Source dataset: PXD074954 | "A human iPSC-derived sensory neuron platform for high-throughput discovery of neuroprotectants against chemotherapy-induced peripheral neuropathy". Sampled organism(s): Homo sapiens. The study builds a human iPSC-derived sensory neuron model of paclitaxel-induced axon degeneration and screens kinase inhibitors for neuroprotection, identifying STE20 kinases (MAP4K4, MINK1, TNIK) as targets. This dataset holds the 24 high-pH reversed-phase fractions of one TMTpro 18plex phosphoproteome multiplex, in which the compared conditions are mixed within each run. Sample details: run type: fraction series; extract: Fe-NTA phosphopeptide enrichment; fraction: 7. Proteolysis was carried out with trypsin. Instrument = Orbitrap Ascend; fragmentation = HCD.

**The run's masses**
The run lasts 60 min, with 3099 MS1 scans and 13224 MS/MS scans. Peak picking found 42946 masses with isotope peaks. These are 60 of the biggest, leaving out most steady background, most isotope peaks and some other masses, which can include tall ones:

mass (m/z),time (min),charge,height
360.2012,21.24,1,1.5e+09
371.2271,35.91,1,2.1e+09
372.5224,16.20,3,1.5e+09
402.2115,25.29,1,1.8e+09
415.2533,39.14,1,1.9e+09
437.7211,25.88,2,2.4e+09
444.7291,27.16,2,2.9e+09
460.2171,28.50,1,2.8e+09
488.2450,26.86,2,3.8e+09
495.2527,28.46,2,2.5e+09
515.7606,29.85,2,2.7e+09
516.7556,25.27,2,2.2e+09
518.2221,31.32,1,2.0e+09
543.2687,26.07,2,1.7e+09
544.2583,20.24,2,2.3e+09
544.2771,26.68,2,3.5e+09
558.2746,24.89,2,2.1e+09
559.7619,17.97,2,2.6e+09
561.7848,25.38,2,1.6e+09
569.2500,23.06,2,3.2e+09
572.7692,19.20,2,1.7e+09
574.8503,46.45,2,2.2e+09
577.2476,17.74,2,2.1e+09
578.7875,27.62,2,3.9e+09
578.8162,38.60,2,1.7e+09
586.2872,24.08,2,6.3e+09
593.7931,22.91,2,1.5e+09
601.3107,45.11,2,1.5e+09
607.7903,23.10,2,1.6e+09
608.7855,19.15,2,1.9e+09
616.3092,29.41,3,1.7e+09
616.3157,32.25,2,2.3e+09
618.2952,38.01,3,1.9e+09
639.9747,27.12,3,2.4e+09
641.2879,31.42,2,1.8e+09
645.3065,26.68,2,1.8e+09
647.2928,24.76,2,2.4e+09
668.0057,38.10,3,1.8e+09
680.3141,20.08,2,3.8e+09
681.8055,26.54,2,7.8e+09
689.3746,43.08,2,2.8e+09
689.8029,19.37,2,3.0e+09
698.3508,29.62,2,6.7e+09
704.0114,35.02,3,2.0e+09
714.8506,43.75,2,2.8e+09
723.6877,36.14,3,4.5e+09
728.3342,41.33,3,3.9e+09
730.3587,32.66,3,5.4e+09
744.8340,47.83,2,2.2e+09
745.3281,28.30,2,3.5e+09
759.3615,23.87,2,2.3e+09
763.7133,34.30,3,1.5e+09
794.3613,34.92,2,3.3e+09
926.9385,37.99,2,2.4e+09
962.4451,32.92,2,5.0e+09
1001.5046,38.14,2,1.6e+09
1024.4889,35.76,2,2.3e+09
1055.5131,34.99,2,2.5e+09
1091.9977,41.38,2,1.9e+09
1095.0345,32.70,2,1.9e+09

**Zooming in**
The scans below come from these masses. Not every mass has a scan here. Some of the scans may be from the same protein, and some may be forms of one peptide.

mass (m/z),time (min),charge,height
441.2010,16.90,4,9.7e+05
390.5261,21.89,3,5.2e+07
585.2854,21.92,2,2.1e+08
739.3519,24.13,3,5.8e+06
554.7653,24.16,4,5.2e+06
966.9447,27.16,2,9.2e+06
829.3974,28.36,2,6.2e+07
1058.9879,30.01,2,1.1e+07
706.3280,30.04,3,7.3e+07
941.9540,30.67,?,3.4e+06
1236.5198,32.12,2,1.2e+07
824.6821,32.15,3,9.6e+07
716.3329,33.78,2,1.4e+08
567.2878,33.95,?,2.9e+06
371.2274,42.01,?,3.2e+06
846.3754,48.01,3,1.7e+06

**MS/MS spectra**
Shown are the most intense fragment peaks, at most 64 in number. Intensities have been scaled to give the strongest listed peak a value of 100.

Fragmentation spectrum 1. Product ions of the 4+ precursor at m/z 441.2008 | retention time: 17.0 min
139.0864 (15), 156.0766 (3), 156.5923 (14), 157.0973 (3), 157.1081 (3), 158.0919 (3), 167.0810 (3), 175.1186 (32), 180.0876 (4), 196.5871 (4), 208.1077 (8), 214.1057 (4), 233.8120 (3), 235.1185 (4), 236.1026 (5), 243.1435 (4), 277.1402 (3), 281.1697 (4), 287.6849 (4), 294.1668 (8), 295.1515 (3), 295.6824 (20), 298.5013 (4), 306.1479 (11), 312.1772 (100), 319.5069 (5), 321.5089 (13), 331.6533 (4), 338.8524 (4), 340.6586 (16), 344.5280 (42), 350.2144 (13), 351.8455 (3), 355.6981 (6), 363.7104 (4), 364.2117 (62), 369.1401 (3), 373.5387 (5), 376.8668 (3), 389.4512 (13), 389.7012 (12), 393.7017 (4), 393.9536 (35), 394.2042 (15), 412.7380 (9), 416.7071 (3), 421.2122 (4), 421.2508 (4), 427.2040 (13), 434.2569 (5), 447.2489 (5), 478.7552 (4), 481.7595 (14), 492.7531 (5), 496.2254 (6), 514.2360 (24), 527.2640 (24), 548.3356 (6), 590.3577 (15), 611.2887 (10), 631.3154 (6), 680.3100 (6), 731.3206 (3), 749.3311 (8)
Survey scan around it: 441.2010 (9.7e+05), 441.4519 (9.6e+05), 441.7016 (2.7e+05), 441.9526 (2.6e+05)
Annotation: y_2++ = 156.5923 | y_1-H2O = 157.1081 | y_1-NH3 = 158.0919 | y_1 = 175.1186 | y_3++ = 214.1057 | int. HP = 235.1185 | b_3+++ = 243.1435 | y_2-H2O = 294.1668 | y_2-NH3 = 295.1515 | b_2++ = 295.6824 | y_5++ = 306.1479 | y_2 = 312.1772 | y_6-H3PO4++ = 340.6586 | b_3-NH3++ = 355.6981 | b_3++ = 364.2117 | b_4++ = 412.7380 | parent-H3PO4++++ = 416.7071 | y_3 = 427.2040 | b_1 = 434.2569 | b_5++ = 492.7531 | y_4-H2O = 496.2254 | y_4 = 514.2360 | b_6-H3PO4++ = 527.2640 | b_2 = 590.3577 | y_5 = 611.2887 | y_6-H3PO4 = 680.3100
Plausible peptides:
1. [+304.2071]-ERHPC[+57.0215]S[+79.9663]PSDHR [99%]
Source protein: Serine/arginine-rich splicing factor 12 (SRSF12, Q8WXF0)

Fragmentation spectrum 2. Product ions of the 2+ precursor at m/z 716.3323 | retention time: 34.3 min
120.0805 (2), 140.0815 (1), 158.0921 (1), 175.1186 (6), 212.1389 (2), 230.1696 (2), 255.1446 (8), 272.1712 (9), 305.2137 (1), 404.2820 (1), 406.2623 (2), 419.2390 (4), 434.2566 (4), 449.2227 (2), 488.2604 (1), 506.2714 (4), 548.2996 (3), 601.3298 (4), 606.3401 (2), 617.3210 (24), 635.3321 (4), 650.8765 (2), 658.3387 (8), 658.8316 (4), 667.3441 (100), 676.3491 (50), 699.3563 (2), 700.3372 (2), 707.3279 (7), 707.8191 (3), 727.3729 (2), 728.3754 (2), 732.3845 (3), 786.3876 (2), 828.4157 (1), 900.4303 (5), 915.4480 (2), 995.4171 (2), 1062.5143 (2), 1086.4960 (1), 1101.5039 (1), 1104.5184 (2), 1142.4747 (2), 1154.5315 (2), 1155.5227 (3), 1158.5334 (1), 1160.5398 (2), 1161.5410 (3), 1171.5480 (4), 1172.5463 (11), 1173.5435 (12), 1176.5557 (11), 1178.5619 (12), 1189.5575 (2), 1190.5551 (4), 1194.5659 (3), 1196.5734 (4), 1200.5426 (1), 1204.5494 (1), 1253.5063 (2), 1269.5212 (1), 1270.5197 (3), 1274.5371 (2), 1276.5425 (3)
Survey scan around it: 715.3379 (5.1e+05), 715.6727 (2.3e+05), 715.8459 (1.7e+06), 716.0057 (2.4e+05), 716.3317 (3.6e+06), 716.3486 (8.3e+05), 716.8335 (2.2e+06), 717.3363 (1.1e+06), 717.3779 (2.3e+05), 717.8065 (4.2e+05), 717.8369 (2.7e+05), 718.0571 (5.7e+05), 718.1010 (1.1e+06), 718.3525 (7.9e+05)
Annotation: immonium F = 120.0805 | y_1-NH3 = 158.0921 | y_1 = 175.1186 | y_2-NH3 = 255.1446 | y_2 = 272.1712 | cleaved tag = 305.2137 | a_1 = 406.2623 | y_3 = 419.2390 | b_1 = 434.2566 | y_4-H2O = 488.2604 | y_4 = 506.2714 | b_2 = 548.2996 | b_3-H3PO4 = 617.3210 | parent-H3PO4++ = 667.3441 | y_6-H2O = 699.3563 | y_6-NH3 = 700.3372 | parent-H2O++ = 707.3279 | parent-NH3++ = 707.8191 | y_7-H3PO4 = 786.3876 | b_5-H3PO4 = 828.4157 | y_8-H3PO4 = 900.4303 | b_6-H3PO4 = 915.4480 | b_6-H2O = 995.4171 | b_7-H3PO4 = 1062.5143 | b_7-H2O = 1142.4747
Plausible peptides:
1. [+304.2071]-ENS[+79.9663]PNSFPR [90%]
2. [+304.2071]-ENSPNS[+79.9663]FPR [10%]
Too few site-determining ions to place the modification firmly.
Source protein: RAB11-binding protein RELCH (RELCH, Q9P260)

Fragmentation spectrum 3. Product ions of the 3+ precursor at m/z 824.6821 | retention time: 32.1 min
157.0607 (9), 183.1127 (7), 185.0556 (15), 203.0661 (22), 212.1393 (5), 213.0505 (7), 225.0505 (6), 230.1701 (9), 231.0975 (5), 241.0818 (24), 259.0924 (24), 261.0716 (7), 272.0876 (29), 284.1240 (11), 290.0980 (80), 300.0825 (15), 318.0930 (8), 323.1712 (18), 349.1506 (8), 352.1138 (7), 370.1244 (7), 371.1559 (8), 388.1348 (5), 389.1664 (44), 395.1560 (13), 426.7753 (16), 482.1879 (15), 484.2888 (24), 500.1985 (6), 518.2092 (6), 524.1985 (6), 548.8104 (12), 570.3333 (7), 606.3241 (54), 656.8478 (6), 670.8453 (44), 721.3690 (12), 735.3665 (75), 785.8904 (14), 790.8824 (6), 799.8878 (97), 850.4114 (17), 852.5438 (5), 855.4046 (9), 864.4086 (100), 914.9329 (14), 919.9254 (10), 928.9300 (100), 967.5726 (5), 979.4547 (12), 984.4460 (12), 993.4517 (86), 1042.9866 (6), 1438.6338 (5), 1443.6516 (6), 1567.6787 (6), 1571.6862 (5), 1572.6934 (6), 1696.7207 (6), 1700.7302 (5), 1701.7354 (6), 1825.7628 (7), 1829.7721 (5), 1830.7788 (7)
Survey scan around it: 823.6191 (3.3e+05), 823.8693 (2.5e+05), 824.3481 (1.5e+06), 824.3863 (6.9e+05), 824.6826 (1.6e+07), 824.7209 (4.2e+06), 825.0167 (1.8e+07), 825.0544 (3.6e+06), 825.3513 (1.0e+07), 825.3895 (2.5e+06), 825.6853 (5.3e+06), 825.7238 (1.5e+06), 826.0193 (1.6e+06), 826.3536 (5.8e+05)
Annotation: y_2-H2O = 203.0661 | int. EE-CO = 231.0975 | int. EE-H2O = 241.0818 | int. EE = 259.0924 | y_3-H3PO4 = 290.0980 | int. EEE-H2O = 370.1244 | int. EEE = 388.1348 | y_4-H3PO4 = 389.1664 | b_2++ = 426.7753 | b_3++ = 484.2888 | y_5-H3PO4 = 518.2092 | b_4++ = 548.8104 | b_5++ = 606.3241 | b_6++ = 670.8453 | b_7++ = 735.3665 | b_8-H2O++ = 790.8824 | b_8++ = 799.8878 | b_2 = 852.5438 | b_9-H2O++ = 855.4046 | b_9++ = 864.4086 | b_10-H2O++ = 919.9254 | b_10++ = 928.9300 | b_3 = 967.5726 | b_11-H2O++ = 984.4460 | b_11++ = 993.4517 | b_12++ = 1042.9866
Plausible peptides:
1. [+304.2071]-K[+304.2071]DDEDEEEEEEVS[+79.9663]DS [90%]
2. [+304.2071]-K[+304.2071]DDEDEEEEEEVSDS[+79.9663] [10%]
Too few site-determining ions to place the modification firmly.
Source protein: Smad nuclear-interacting protein 1 (SNIP1, Q8TAD8)

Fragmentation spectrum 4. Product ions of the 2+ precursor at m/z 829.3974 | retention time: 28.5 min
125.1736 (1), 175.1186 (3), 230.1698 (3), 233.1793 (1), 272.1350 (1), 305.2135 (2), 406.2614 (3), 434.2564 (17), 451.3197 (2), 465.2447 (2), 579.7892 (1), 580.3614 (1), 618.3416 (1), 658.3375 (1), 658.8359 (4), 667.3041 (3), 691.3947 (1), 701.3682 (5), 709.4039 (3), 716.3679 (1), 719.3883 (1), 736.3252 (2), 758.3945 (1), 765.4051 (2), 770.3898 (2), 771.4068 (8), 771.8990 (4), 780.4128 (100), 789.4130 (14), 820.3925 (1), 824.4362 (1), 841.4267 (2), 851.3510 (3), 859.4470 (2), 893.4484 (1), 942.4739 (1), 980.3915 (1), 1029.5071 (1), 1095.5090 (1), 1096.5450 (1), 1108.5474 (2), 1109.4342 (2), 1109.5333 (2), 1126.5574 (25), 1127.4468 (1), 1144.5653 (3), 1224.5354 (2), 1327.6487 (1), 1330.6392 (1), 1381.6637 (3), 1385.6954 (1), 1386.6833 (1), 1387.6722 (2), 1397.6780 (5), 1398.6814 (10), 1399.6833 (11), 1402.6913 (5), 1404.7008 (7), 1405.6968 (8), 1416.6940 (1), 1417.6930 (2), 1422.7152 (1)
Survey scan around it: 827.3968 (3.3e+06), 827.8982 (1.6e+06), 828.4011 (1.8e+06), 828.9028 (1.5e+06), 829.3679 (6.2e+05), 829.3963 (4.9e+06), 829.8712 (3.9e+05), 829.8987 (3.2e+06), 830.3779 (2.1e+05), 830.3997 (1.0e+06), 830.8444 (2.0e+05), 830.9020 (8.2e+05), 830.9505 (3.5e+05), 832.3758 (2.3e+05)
Annotation: y_1 = 175.1186 | y_2-NH3 = 272.1350 | cleaved tag = 305.2135 | a_1 = 406.2614 | b_1 = 434.2564 | b_3 = 618.3416 | a_4 = 691.3947 | y_7 = 701.3682 | b_4 = 719.3883 | y_8-H3PO4 = 770.3898 | parent-H3PO4++ = 780.4128 | parent-H2O++ = 820.3925 | y_9-H3PO4 = 841.4267 | b_6-H3PO4 = 859.4470 | y_10-H3PO4 = 942.4739 | y_11-H3PO4 = 1029.5071 | y_12-H3PO4 = 1126.5574 | y_12 = 1224.5354 | b_12-H3PO4 = 1385.6954
Plausible peptides:
1. [+304.2071]-EPSTAS[+79.9663]GGGQLNR [99%]
Source protein: RAB11-binding protein RELCH (RELCH, Q9P260)

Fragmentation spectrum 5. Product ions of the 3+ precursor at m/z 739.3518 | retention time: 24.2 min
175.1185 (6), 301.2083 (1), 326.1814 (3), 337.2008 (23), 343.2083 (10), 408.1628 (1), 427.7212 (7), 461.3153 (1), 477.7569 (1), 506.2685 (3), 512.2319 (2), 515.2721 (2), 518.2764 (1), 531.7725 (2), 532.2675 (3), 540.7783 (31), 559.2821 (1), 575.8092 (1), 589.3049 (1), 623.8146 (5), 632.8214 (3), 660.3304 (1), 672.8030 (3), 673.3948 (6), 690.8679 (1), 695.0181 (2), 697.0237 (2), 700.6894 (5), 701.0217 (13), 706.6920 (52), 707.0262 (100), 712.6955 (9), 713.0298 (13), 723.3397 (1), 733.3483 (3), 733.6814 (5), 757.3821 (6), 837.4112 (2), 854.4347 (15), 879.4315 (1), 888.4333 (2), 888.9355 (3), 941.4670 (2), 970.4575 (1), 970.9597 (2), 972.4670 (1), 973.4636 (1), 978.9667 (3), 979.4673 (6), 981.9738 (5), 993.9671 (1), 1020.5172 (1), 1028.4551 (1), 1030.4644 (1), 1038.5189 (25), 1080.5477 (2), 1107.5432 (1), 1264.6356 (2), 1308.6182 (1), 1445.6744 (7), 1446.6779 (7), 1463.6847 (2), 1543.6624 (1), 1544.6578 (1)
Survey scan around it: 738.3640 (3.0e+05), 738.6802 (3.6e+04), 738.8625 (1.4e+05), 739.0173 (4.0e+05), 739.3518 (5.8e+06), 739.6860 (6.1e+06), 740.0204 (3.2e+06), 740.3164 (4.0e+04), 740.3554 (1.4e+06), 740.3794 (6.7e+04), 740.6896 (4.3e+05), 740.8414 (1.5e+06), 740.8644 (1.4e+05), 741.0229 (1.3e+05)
Annotation: y_1 = 175.1185 | y_3-NH3 = 326.1814 | b_3++ = 337.2008 | y_3 = 343.2083 | y_8++ = 427.7212 | b_1 = 461.3153 | b_6++ = 477.7569 | b_7++ = 506.2685 | int. PPTSE = 512.2319 | b_8-H3PO4++ = 540.7783 | y_5 = 559.2821 | b_9-H3PO4++ = 589.3049 | b_10-H3PO4++ = 632.8214 | y_6 = 660.3304 | b_10-H2O++ = 672.8030 | b_3 = 673.3948 | parent-H3PO4+++ = 706.6920 | parent-H3PO4+++ isotope = 707.0262 | y_15-H3PO4++ = 723.3397 | parent-H2O+++ = 733.3483 | parent-NH3+++ = 733.6814 | y_7 = 757.3821 | y_8-NH3 = 837.4112 | y_8 = 854.4347 | b_15-H3PO4++ = 888.4333 | b_15-H3PO4++ isotope = 888.9355 | y_9 = 941.4670 | y_10-H2O = 1020.5172 | y_10 = 1038.5189 | b_8-H3PO4 = 1080.5477 | y_11-H3PO4 = 1107.5432 | b_10-H3PO4 = 1264.6356 | y_14-H3PO4 = 1308.6182 | y_15-H3PO4 = 1445.6744 | y_15-H3PO4 isotope = 1446.6779 | y_15 = 1543.6624 | y_15 isotope = 1544.6578
Plausible peptides:
1. [+304.2071]-RPDHSGGS[+79.9663]PSPPTSEPAR [99%]
Source protein: Smad nuclear-interacting protein 1 (SNIP1, Q8TAD8)

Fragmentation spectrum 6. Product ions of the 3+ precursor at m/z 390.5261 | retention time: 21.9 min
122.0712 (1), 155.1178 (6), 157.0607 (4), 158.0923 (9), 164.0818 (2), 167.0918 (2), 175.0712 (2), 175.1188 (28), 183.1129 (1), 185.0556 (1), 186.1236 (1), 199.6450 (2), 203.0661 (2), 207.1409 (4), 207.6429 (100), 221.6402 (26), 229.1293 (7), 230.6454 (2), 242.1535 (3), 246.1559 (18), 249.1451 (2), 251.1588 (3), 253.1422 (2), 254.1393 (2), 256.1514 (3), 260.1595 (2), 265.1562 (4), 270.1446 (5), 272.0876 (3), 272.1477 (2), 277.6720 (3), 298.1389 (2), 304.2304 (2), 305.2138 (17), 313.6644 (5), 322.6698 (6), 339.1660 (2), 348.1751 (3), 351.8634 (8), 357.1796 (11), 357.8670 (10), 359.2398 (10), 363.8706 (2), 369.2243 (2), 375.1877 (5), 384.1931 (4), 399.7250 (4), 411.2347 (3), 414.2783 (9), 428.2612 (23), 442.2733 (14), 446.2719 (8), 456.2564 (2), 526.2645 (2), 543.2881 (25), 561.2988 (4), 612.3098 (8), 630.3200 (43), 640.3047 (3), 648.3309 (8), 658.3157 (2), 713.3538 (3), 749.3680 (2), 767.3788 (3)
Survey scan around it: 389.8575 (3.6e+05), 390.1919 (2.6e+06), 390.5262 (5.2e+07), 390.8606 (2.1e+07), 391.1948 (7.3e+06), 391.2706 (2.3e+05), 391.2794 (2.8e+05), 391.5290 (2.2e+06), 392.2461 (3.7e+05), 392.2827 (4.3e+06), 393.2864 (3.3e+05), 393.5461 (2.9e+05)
Annotation: y_1-NH3 = 158.0923 | int. DS-CO = 175.0712 | y_1 = 175.1188 | int. DS-H2O = 185.0556 | int. DS = 203.0661 | b_1++ = 221.6402 | y_2-NH3 = 229.1293 | y_2 = 246.1559 | b_2-H3PO4++ = 256.1514 | y_5-H2O++ = 272.1477 | cleaved tag = 305.2138 | b_3-H3PO4++ = 313.6644 | b_4-H3PO4++ = 357.1796 | parent-H3PO4+++ = 357.8670 | y_3 = 359.2398 | a_1 = 414.2783 | y_4-H2O = 428.2612 | b_1 = 442.2733 | y_4 = 446.2719 | y_5-H2O = 543.2881 | y_5 = 561.2988 | y_6-H3PO4 = 630.3200 | b_4-H3PO4 = 713.3538
Plausible peptides:
1. [+304.2071]-HS[+79.9663]DSIAR [60%]
2. [+304.2071]-HSDS[+79.9663]IAR [40%]
Too few site-determining ions to place the modification firmly.
Source protein: Serine/arginine-rich splicing factor 12 (SRSF12, Q8WXF0)

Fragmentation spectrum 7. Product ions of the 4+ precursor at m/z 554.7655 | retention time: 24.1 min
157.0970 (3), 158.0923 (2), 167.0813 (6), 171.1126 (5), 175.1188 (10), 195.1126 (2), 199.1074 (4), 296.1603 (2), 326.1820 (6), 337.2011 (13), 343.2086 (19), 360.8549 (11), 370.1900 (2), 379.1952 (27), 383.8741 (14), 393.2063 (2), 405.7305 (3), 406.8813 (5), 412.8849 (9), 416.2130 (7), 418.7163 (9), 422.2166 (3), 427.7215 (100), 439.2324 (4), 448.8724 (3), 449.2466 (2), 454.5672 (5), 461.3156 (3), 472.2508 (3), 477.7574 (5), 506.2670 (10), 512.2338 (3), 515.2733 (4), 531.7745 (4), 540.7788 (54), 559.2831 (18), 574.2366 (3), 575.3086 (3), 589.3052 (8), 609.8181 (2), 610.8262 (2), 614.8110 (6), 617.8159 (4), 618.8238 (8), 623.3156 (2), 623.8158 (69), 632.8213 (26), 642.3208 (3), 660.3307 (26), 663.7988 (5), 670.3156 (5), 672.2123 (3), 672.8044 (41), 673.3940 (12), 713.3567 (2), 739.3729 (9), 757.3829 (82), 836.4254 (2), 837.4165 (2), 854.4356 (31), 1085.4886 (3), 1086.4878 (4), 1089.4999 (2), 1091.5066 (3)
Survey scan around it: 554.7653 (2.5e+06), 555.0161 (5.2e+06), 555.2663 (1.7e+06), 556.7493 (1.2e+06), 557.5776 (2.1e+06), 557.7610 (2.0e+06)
The same neutral mass as scan 5, in a different charge state and at about the same time. The peaks in common include scan 5's b_7++, y_1, y_3, y_5, y_6, y_7, y_8 and y_8++.
Annotation: y_1-NH3 = 158.0923 | int. PT-CO = 171.1126 | y_1 = 175.1188 | int. PP = 195.1126 | int. PT = 199.1074 | int. PPT = 296.1603 | y_3-NH3 = 326.1820 | b_3++ = 337.2011 | y_3 = 343.2086 | y_7-H2O++ = 370.1900 | y_7++ = 379.1952 | b_4++ = 405.7305 | y_8-H2O++ = 418.7163 | y_8++ = 427.7215 | b_5++ = 449.2466 | b_1 = 461.3156 | y_4 = 472.2508 | b_6++ = 477.7574 | b_7++ = 506.2670 | int. PPTSE = 512.2338 | b_8-H3PO4++ = 540.7788 | y_5 = 559.2831 | b_9-H3PO4++ = 589.3052 | b_10-H3PO4++ = 632.8213 | y_6-H2O = 642.3208 | y_6 = 660.3307 | b_10-H2O++ = 672.8044 | b_3 = 673.3940 | y_7-H2O = 739.3729 | y_7 = 757.3829 | y_8-H2O = 836.4254 | y_8-NH3 = 837.4165 | y_8 = 854.4356
Plausible peptides:
1. [+304.2071]-RPDHSGGS[+79.9663]PSPPTSEPAR [95%]
Source protein: Smad nuclear-interacting protein 1 (SNIP1, Q8TAD8)

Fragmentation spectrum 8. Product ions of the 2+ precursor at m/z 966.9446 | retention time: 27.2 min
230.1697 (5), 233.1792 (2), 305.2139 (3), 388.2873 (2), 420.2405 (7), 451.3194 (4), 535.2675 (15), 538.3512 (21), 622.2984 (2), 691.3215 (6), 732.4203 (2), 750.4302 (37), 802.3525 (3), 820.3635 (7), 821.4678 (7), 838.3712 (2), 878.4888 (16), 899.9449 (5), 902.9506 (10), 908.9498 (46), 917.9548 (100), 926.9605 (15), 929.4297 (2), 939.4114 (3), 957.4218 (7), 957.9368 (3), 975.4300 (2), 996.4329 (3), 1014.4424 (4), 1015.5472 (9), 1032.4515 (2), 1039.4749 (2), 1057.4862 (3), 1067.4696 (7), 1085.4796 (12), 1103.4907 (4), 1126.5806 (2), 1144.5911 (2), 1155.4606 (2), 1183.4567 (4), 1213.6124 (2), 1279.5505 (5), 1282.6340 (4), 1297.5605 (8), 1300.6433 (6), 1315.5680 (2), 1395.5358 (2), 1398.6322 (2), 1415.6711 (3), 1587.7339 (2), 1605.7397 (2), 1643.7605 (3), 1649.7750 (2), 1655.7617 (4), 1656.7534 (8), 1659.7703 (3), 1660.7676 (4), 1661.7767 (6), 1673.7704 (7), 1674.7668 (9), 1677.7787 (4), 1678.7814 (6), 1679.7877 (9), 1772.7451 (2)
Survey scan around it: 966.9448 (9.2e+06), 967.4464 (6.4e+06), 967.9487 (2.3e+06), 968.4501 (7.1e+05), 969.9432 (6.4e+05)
Annotation: cleaved tag = 305.2139 | b_1 = 420.2405 | y_1 = 451.3194 | b_2 = 535.2675 | y_2 = 538.3512 | b_3 = 622.2984 | b_4-H3PO4 = 691.3215 | y_4-H2O = 732.4203 | y_4 = 750.4302 | b_5-H3PO4 = 820.3635 | y_5 = 821.4678 | y_6 = 878.4888 | parent-H3PO4++ = 917.9548 | b_6-H3PO4 = 957.4218 | parent-H2O++ = 957.9368 | b_7-H3PO4 = 1014.4424 | y_7 = 1015.5472 | b_8-H3PO4 = 1085.4796 | y_8-H2O = 1126.5806 | y_8 = 1144.5911 | a_8 = 1155.4606 | b_8 = 1183.4567 | y_9-H3PO4 = 1213.6124 | b_10-H3PO4 = 1297.5605 | y_10-H3PO4 = 1300.6433 | b_10 = 1395.5358 | y_10 = 1398.6322 | y_11-H3PO4 = 1415.6711
Plausible peptides:
1. [+304.2071]-DDSS[+79.9663]EHGAPDSK[+304.2071] [98%]
Source protein: WW domain binding protein 1-like (WBP1L, Q9NX94)

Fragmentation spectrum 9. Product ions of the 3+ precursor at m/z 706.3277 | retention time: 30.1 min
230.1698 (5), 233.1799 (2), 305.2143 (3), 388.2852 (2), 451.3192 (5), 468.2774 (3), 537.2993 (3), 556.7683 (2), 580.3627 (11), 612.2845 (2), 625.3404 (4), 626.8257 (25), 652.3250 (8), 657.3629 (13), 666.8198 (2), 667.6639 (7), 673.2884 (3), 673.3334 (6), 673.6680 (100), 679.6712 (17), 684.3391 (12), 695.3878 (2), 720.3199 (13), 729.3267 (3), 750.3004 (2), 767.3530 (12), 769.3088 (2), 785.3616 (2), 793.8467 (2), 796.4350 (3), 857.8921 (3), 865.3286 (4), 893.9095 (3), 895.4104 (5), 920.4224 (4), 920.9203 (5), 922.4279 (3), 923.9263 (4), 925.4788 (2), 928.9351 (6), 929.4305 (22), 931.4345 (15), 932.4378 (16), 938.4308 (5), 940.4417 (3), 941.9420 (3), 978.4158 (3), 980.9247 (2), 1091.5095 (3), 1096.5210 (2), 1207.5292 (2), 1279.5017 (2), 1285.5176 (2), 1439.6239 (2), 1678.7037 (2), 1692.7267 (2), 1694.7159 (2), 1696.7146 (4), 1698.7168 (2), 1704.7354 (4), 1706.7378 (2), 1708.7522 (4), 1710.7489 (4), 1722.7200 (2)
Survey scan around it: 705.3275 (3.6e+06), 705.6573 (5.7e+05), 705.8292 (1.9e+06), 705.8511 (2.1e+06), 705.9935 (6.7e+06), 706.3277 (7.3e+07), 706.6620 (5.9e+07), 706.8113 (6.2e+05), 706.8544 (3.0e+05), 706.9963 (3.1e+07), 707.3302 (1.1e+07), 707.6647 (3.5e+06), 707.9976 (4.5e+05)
Annotation: cleaved tag = 305.2143 | y_1 = 451.3192 | b_1 = 468.2774 | b_2-H3PO4 = 537.2993 | y_2 = 580.3627 | b_8-H3PO4++ = 612.2845 | y_8++ = 626.8257 | b_3-H3PO4 = 652.3250 | parent-H3PO4+++ = 673.6680 | y_9++ = 684.3391 | y_3 = 695.3878 | b_10-H3PO4++ = 720.3199 | b_3 = 750.3004 | b_4-H3PO4 = 767.3530 | b_10++ = 769.3088 | y_4 = 796.4350 | b_4 = 865.3286 | y_5 = 925.4788 | b_10-H3PO4 = 1439.6239
Plausible peptides:
1. [+304.2071]-YS[+79.9663]DDGNRETDEK[+304.2071] [99%]
Source protein: RAB11-binding protein RELCH (RELCH, Q9P260)

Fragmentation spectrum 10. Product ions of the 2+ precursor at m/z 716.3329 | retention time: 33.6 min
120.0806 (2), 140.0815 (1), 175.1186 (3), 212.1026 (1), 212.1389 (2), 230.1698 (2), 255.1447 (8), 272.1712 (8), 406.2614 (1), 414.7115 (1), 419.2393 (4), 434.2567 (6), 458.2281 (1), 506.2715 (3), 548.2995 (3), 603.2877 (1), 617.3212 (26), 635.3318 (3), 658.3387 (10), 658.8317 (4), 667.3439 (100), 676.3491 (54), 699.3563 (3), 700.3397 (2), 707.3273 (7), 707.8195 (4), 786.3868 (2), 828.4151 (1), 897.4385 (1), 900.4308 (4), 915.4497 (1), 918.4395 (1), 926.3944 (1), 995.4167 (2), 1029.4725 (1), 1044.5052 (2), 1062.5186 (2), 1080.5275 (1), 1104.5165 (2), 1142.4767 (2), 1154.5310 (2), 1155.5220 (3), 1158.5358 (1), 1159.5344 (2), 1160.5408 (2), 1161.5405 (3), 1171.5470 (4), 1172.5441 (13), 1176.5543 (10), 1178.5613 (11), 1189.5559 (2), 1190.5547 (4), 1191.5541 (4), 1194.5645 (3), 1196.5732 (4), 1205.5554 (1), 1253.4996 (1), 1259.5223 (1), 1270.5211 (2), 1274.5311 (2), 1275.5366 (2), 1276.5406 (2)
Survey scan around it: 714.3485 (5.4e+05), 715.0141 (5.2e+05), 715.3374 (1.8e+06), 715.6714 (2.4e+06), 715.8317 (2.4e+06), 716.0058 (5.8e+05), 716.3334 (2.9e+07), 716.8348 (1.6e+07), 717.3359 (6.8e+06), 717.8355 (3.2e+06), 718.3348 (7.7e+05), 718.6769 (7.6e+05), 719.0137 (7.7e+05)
Same precursor as scan 2. Shared peaks include that scan's b_1, b_2, y_1, y_2, y_3 and y_4.
Annotation: immonium F = 120.0806 | y_1 = 175.1186 | int. PN = 212.1026 | y_2-NH3 = 255.1447 | y_2 = 272.1712 | a_1 = 406.2614 | y_3 = 419.2393 | b_1 = 434.2567 | y_4 = 506.2715 | b_2 = 548.2995 | y_5-NH3 = 603.2877 | b_3-H3PO4 = 617.3212 | parent-H3PO4++ = 667.3439 | y_6-H2O = 699.3563 | y_6-NH3 = 700.3397 | parent-H2O++ = 707.3273 | parent-NH3++ = 707.8195 | y_7-H3PO4 = 786.3868 | b_5-H3PO4 = 828.4151 | y_8-H3PO4 = 900.4308 | b_6-H3PO4 = 915.4497 | b_5 = 926.3944 | b_6-H2O = 995.4167 | b_7-H3PO4 = 1062.5186 | b_7-H2O = 1142.4767
Plausible peptides:
1. [+304.2071]-ENS[+79.9663]PNSFPR [99%]
Source protein: RAB11-binding protein RELCH (RELCH, Q9P260)

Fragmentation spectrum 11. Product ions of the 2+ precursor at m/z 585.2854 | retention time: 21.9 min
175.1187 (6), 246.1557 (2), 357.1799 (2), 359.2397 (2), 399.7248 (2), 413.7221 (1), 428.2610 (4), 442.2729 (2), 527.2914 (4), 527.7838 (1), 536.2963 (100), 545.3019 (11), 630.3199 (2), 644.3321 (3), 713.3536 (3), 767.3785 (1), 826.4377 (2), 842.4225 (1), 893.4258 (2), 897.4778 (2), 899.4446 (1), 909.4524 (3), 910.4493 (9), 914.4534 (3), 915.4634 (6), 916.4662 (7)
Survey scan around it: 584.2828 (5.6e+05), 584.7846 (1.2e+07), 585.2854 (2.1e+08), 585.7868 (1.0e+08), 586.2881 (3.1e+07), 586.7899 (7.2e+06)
Annotation: y_1 = 175.1187 | y_2 = 246.1557 | b_4-H3PO4++ = 357.1799 | y_3 = 359.2397 | b_5-H3PO4++ = 413.7221 | y_4-H3PO4 = 428.2610 | b_1 = 442.2729 | parent-H3PO4++ = 536.2963 | y_6-H3PO4 = 630.3199 | b_3 = 644.3321 | b_4-H3PO4 = 713.3536 | b_5-H3PO4 = 826.4377 | b_6-H3PO4 = 897.4778
Plausible peptides:
1. [+304.2071]-HSDS[+79.9663]IAR [98%]
Source protein: Serine/arginine-rich splicing factor 12 (SRSF12, Q8WXF0)

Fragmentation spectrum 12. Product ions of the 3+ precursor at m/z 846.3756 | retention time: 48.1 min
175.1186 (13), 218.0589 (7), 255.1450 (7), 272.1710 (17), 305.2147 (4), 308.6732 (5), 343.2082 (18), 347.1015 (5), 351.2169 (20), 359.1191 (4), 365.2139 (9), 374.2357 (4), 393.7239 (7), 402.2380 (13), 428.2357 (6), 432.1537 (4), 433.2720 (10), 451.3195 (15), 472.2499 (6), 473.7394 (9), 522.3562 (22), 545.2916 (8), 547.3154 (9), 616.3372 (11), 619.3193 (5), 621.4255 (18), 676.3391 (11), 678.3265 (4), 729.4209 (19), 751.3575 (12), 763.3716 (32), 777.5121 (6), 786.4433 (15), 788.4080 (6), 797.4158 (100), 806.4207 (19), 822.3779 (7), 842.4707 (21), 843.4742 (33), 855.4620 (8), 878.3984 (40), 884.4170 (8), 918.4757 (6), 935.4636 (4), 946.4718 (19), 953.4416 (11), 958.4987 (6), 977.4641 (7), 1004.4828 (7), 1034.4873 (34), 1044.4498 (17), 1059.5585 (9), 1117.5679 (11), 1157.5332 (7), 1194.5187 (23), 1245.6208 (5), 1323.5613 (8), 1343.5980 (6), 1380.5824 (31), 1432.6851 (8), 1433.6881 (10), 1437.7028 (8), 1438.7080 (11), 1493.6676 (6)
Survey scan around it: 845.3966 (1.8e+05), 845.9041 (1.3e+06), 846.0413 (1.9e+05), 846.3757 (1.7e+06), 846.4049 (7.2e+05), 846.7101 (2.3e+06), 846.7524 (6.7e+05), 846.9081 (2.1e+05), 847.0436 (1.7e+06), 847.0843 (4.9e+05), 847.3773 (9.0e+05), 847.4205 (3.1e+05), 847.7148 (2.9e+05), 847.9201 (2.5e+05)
Annotation: y_1 = 175.1186 | int. GC[+57.0215] = 218.0589 | y_2-NH3 = 255.1450 | y_2 = 272.1710 | cleaved tag = 305.2147 | y_3 = 343.2082 | int. GEC[+57.0215] = 347.1015 | int. C[+57.0215]GVD = 432.1537 | b_1 = 433.2720 | y_4 = 472.2499 | b_2 = 547.3154 | b_3-H3PO4 = 616.3372 | y_5 = 619.3193 | y_6 = 676.3391 | b_4-H3PO4 = 729.4209 | y_7 = 763.3716 | b_5-H3PO4 = 786.4433 | y_8 = 878.3984 | b_5 = 884.4170 | b_6-H3PO4 = 946.4718 | y_9 = 977.4641 | y_10 = 1034.4873 | b_6 = 1044.4498 | b_7-H3PO4 = 1059.5585 | b_7 = 1157.5332 | y_11 = 1194.5187 | b_9-H3PO4 = 1245.6208 | y_12 = 1323.5613 | b_9 = 1343.5980 | y_13 = 1380.5824 | y_14 = 1493.6676
Plausible peptides:
1. [+304.2071]-QNS[+79.9663]LGC[+57.0215]IGEC[+57.0215]GVDSGFEAPR [99%]
Source protein: RNA-binding protein MEX3A (MEX3A, A1L020)

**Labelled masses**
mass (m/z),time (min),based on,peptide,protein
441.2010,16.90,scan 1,[+304.2071]-ERHPC[+57.0215]S[+79.9663]PSDHR,SRSF12
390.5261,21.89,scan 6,[+304.2071]-HS[+79.9663]DSIAR (site uncertain),SRSF12
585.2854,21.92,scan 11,[+304.2071]-HSDS[+79.9663]IAR,SRSF12
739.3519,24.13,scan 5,[+304.2071]-RPDHSGGS[+79.9663]PSPPTSEPAR,SNIP1
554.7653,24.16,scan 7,[+304.2071]-RPDHSGGS[+79.9663]PSPPTSEPAR,SNIP1
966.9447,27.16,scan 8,[+304.2071]-DDSS[+79.9663]EHGAPDSK[+304.2071],WBP1L
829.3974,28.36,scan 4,[+304.2071]-EPSTAS[+79.9663]GGGQLNR,RELCH
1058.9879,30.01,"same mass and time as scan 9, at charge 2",[+304.2071]-YS[+79.9663]DDGNRETDEK[+304.2071],RELCH
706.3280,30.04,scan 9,[+304.2071]-YS[+79.9663]DDGNRETDEK[+304.2071],RELCH
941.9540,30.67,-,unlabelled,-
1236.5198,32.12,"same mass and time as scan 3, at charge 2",[+304.2071]-K[+304.2071]DDEDEEEEEEVS[+79.9663]DS (site uncertain),SNIP1
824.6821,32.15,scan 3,[+304.2071]-K[+304.2071]DDEDEEEEEEVS[+79.9663]DS (site uncertain),SNIP1
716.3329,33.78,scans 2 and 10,[+304.2071]-ENS[+79.9663]PNSFPR,RELCH
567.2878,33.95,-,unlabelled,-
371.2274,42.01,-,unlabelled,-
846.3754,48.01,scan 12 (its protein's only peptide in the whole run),[+304.2071]-QNS[+79.9663]LGC[+57.0215]IGEC[+57.0215]GVDSGFEAPR,MEX3A (rests on one peptide)

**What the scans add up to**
- Scans 1, 6 and 11: 2 peptides of Serine/arginine-rich splicing factor 12 (SRSF12, Q8WXF0). These scans cover residues 100-110 and 216-222 of its 261 residues.
- Scans 2, 4, 9 and 10: 3 peptides of RAB11-binding protein RELCH (RELCH, Q9P260). These scans cover residues 165-177, 192-203 and 451-459 of its 1216 residues.
- Scans 3, 5 and 7: 2 peptides of Smad nuclear-interacting protein 1 (SNIP1, Q8TAD8). These scans cover residues 45-62 and 382-396 of its 396 residues.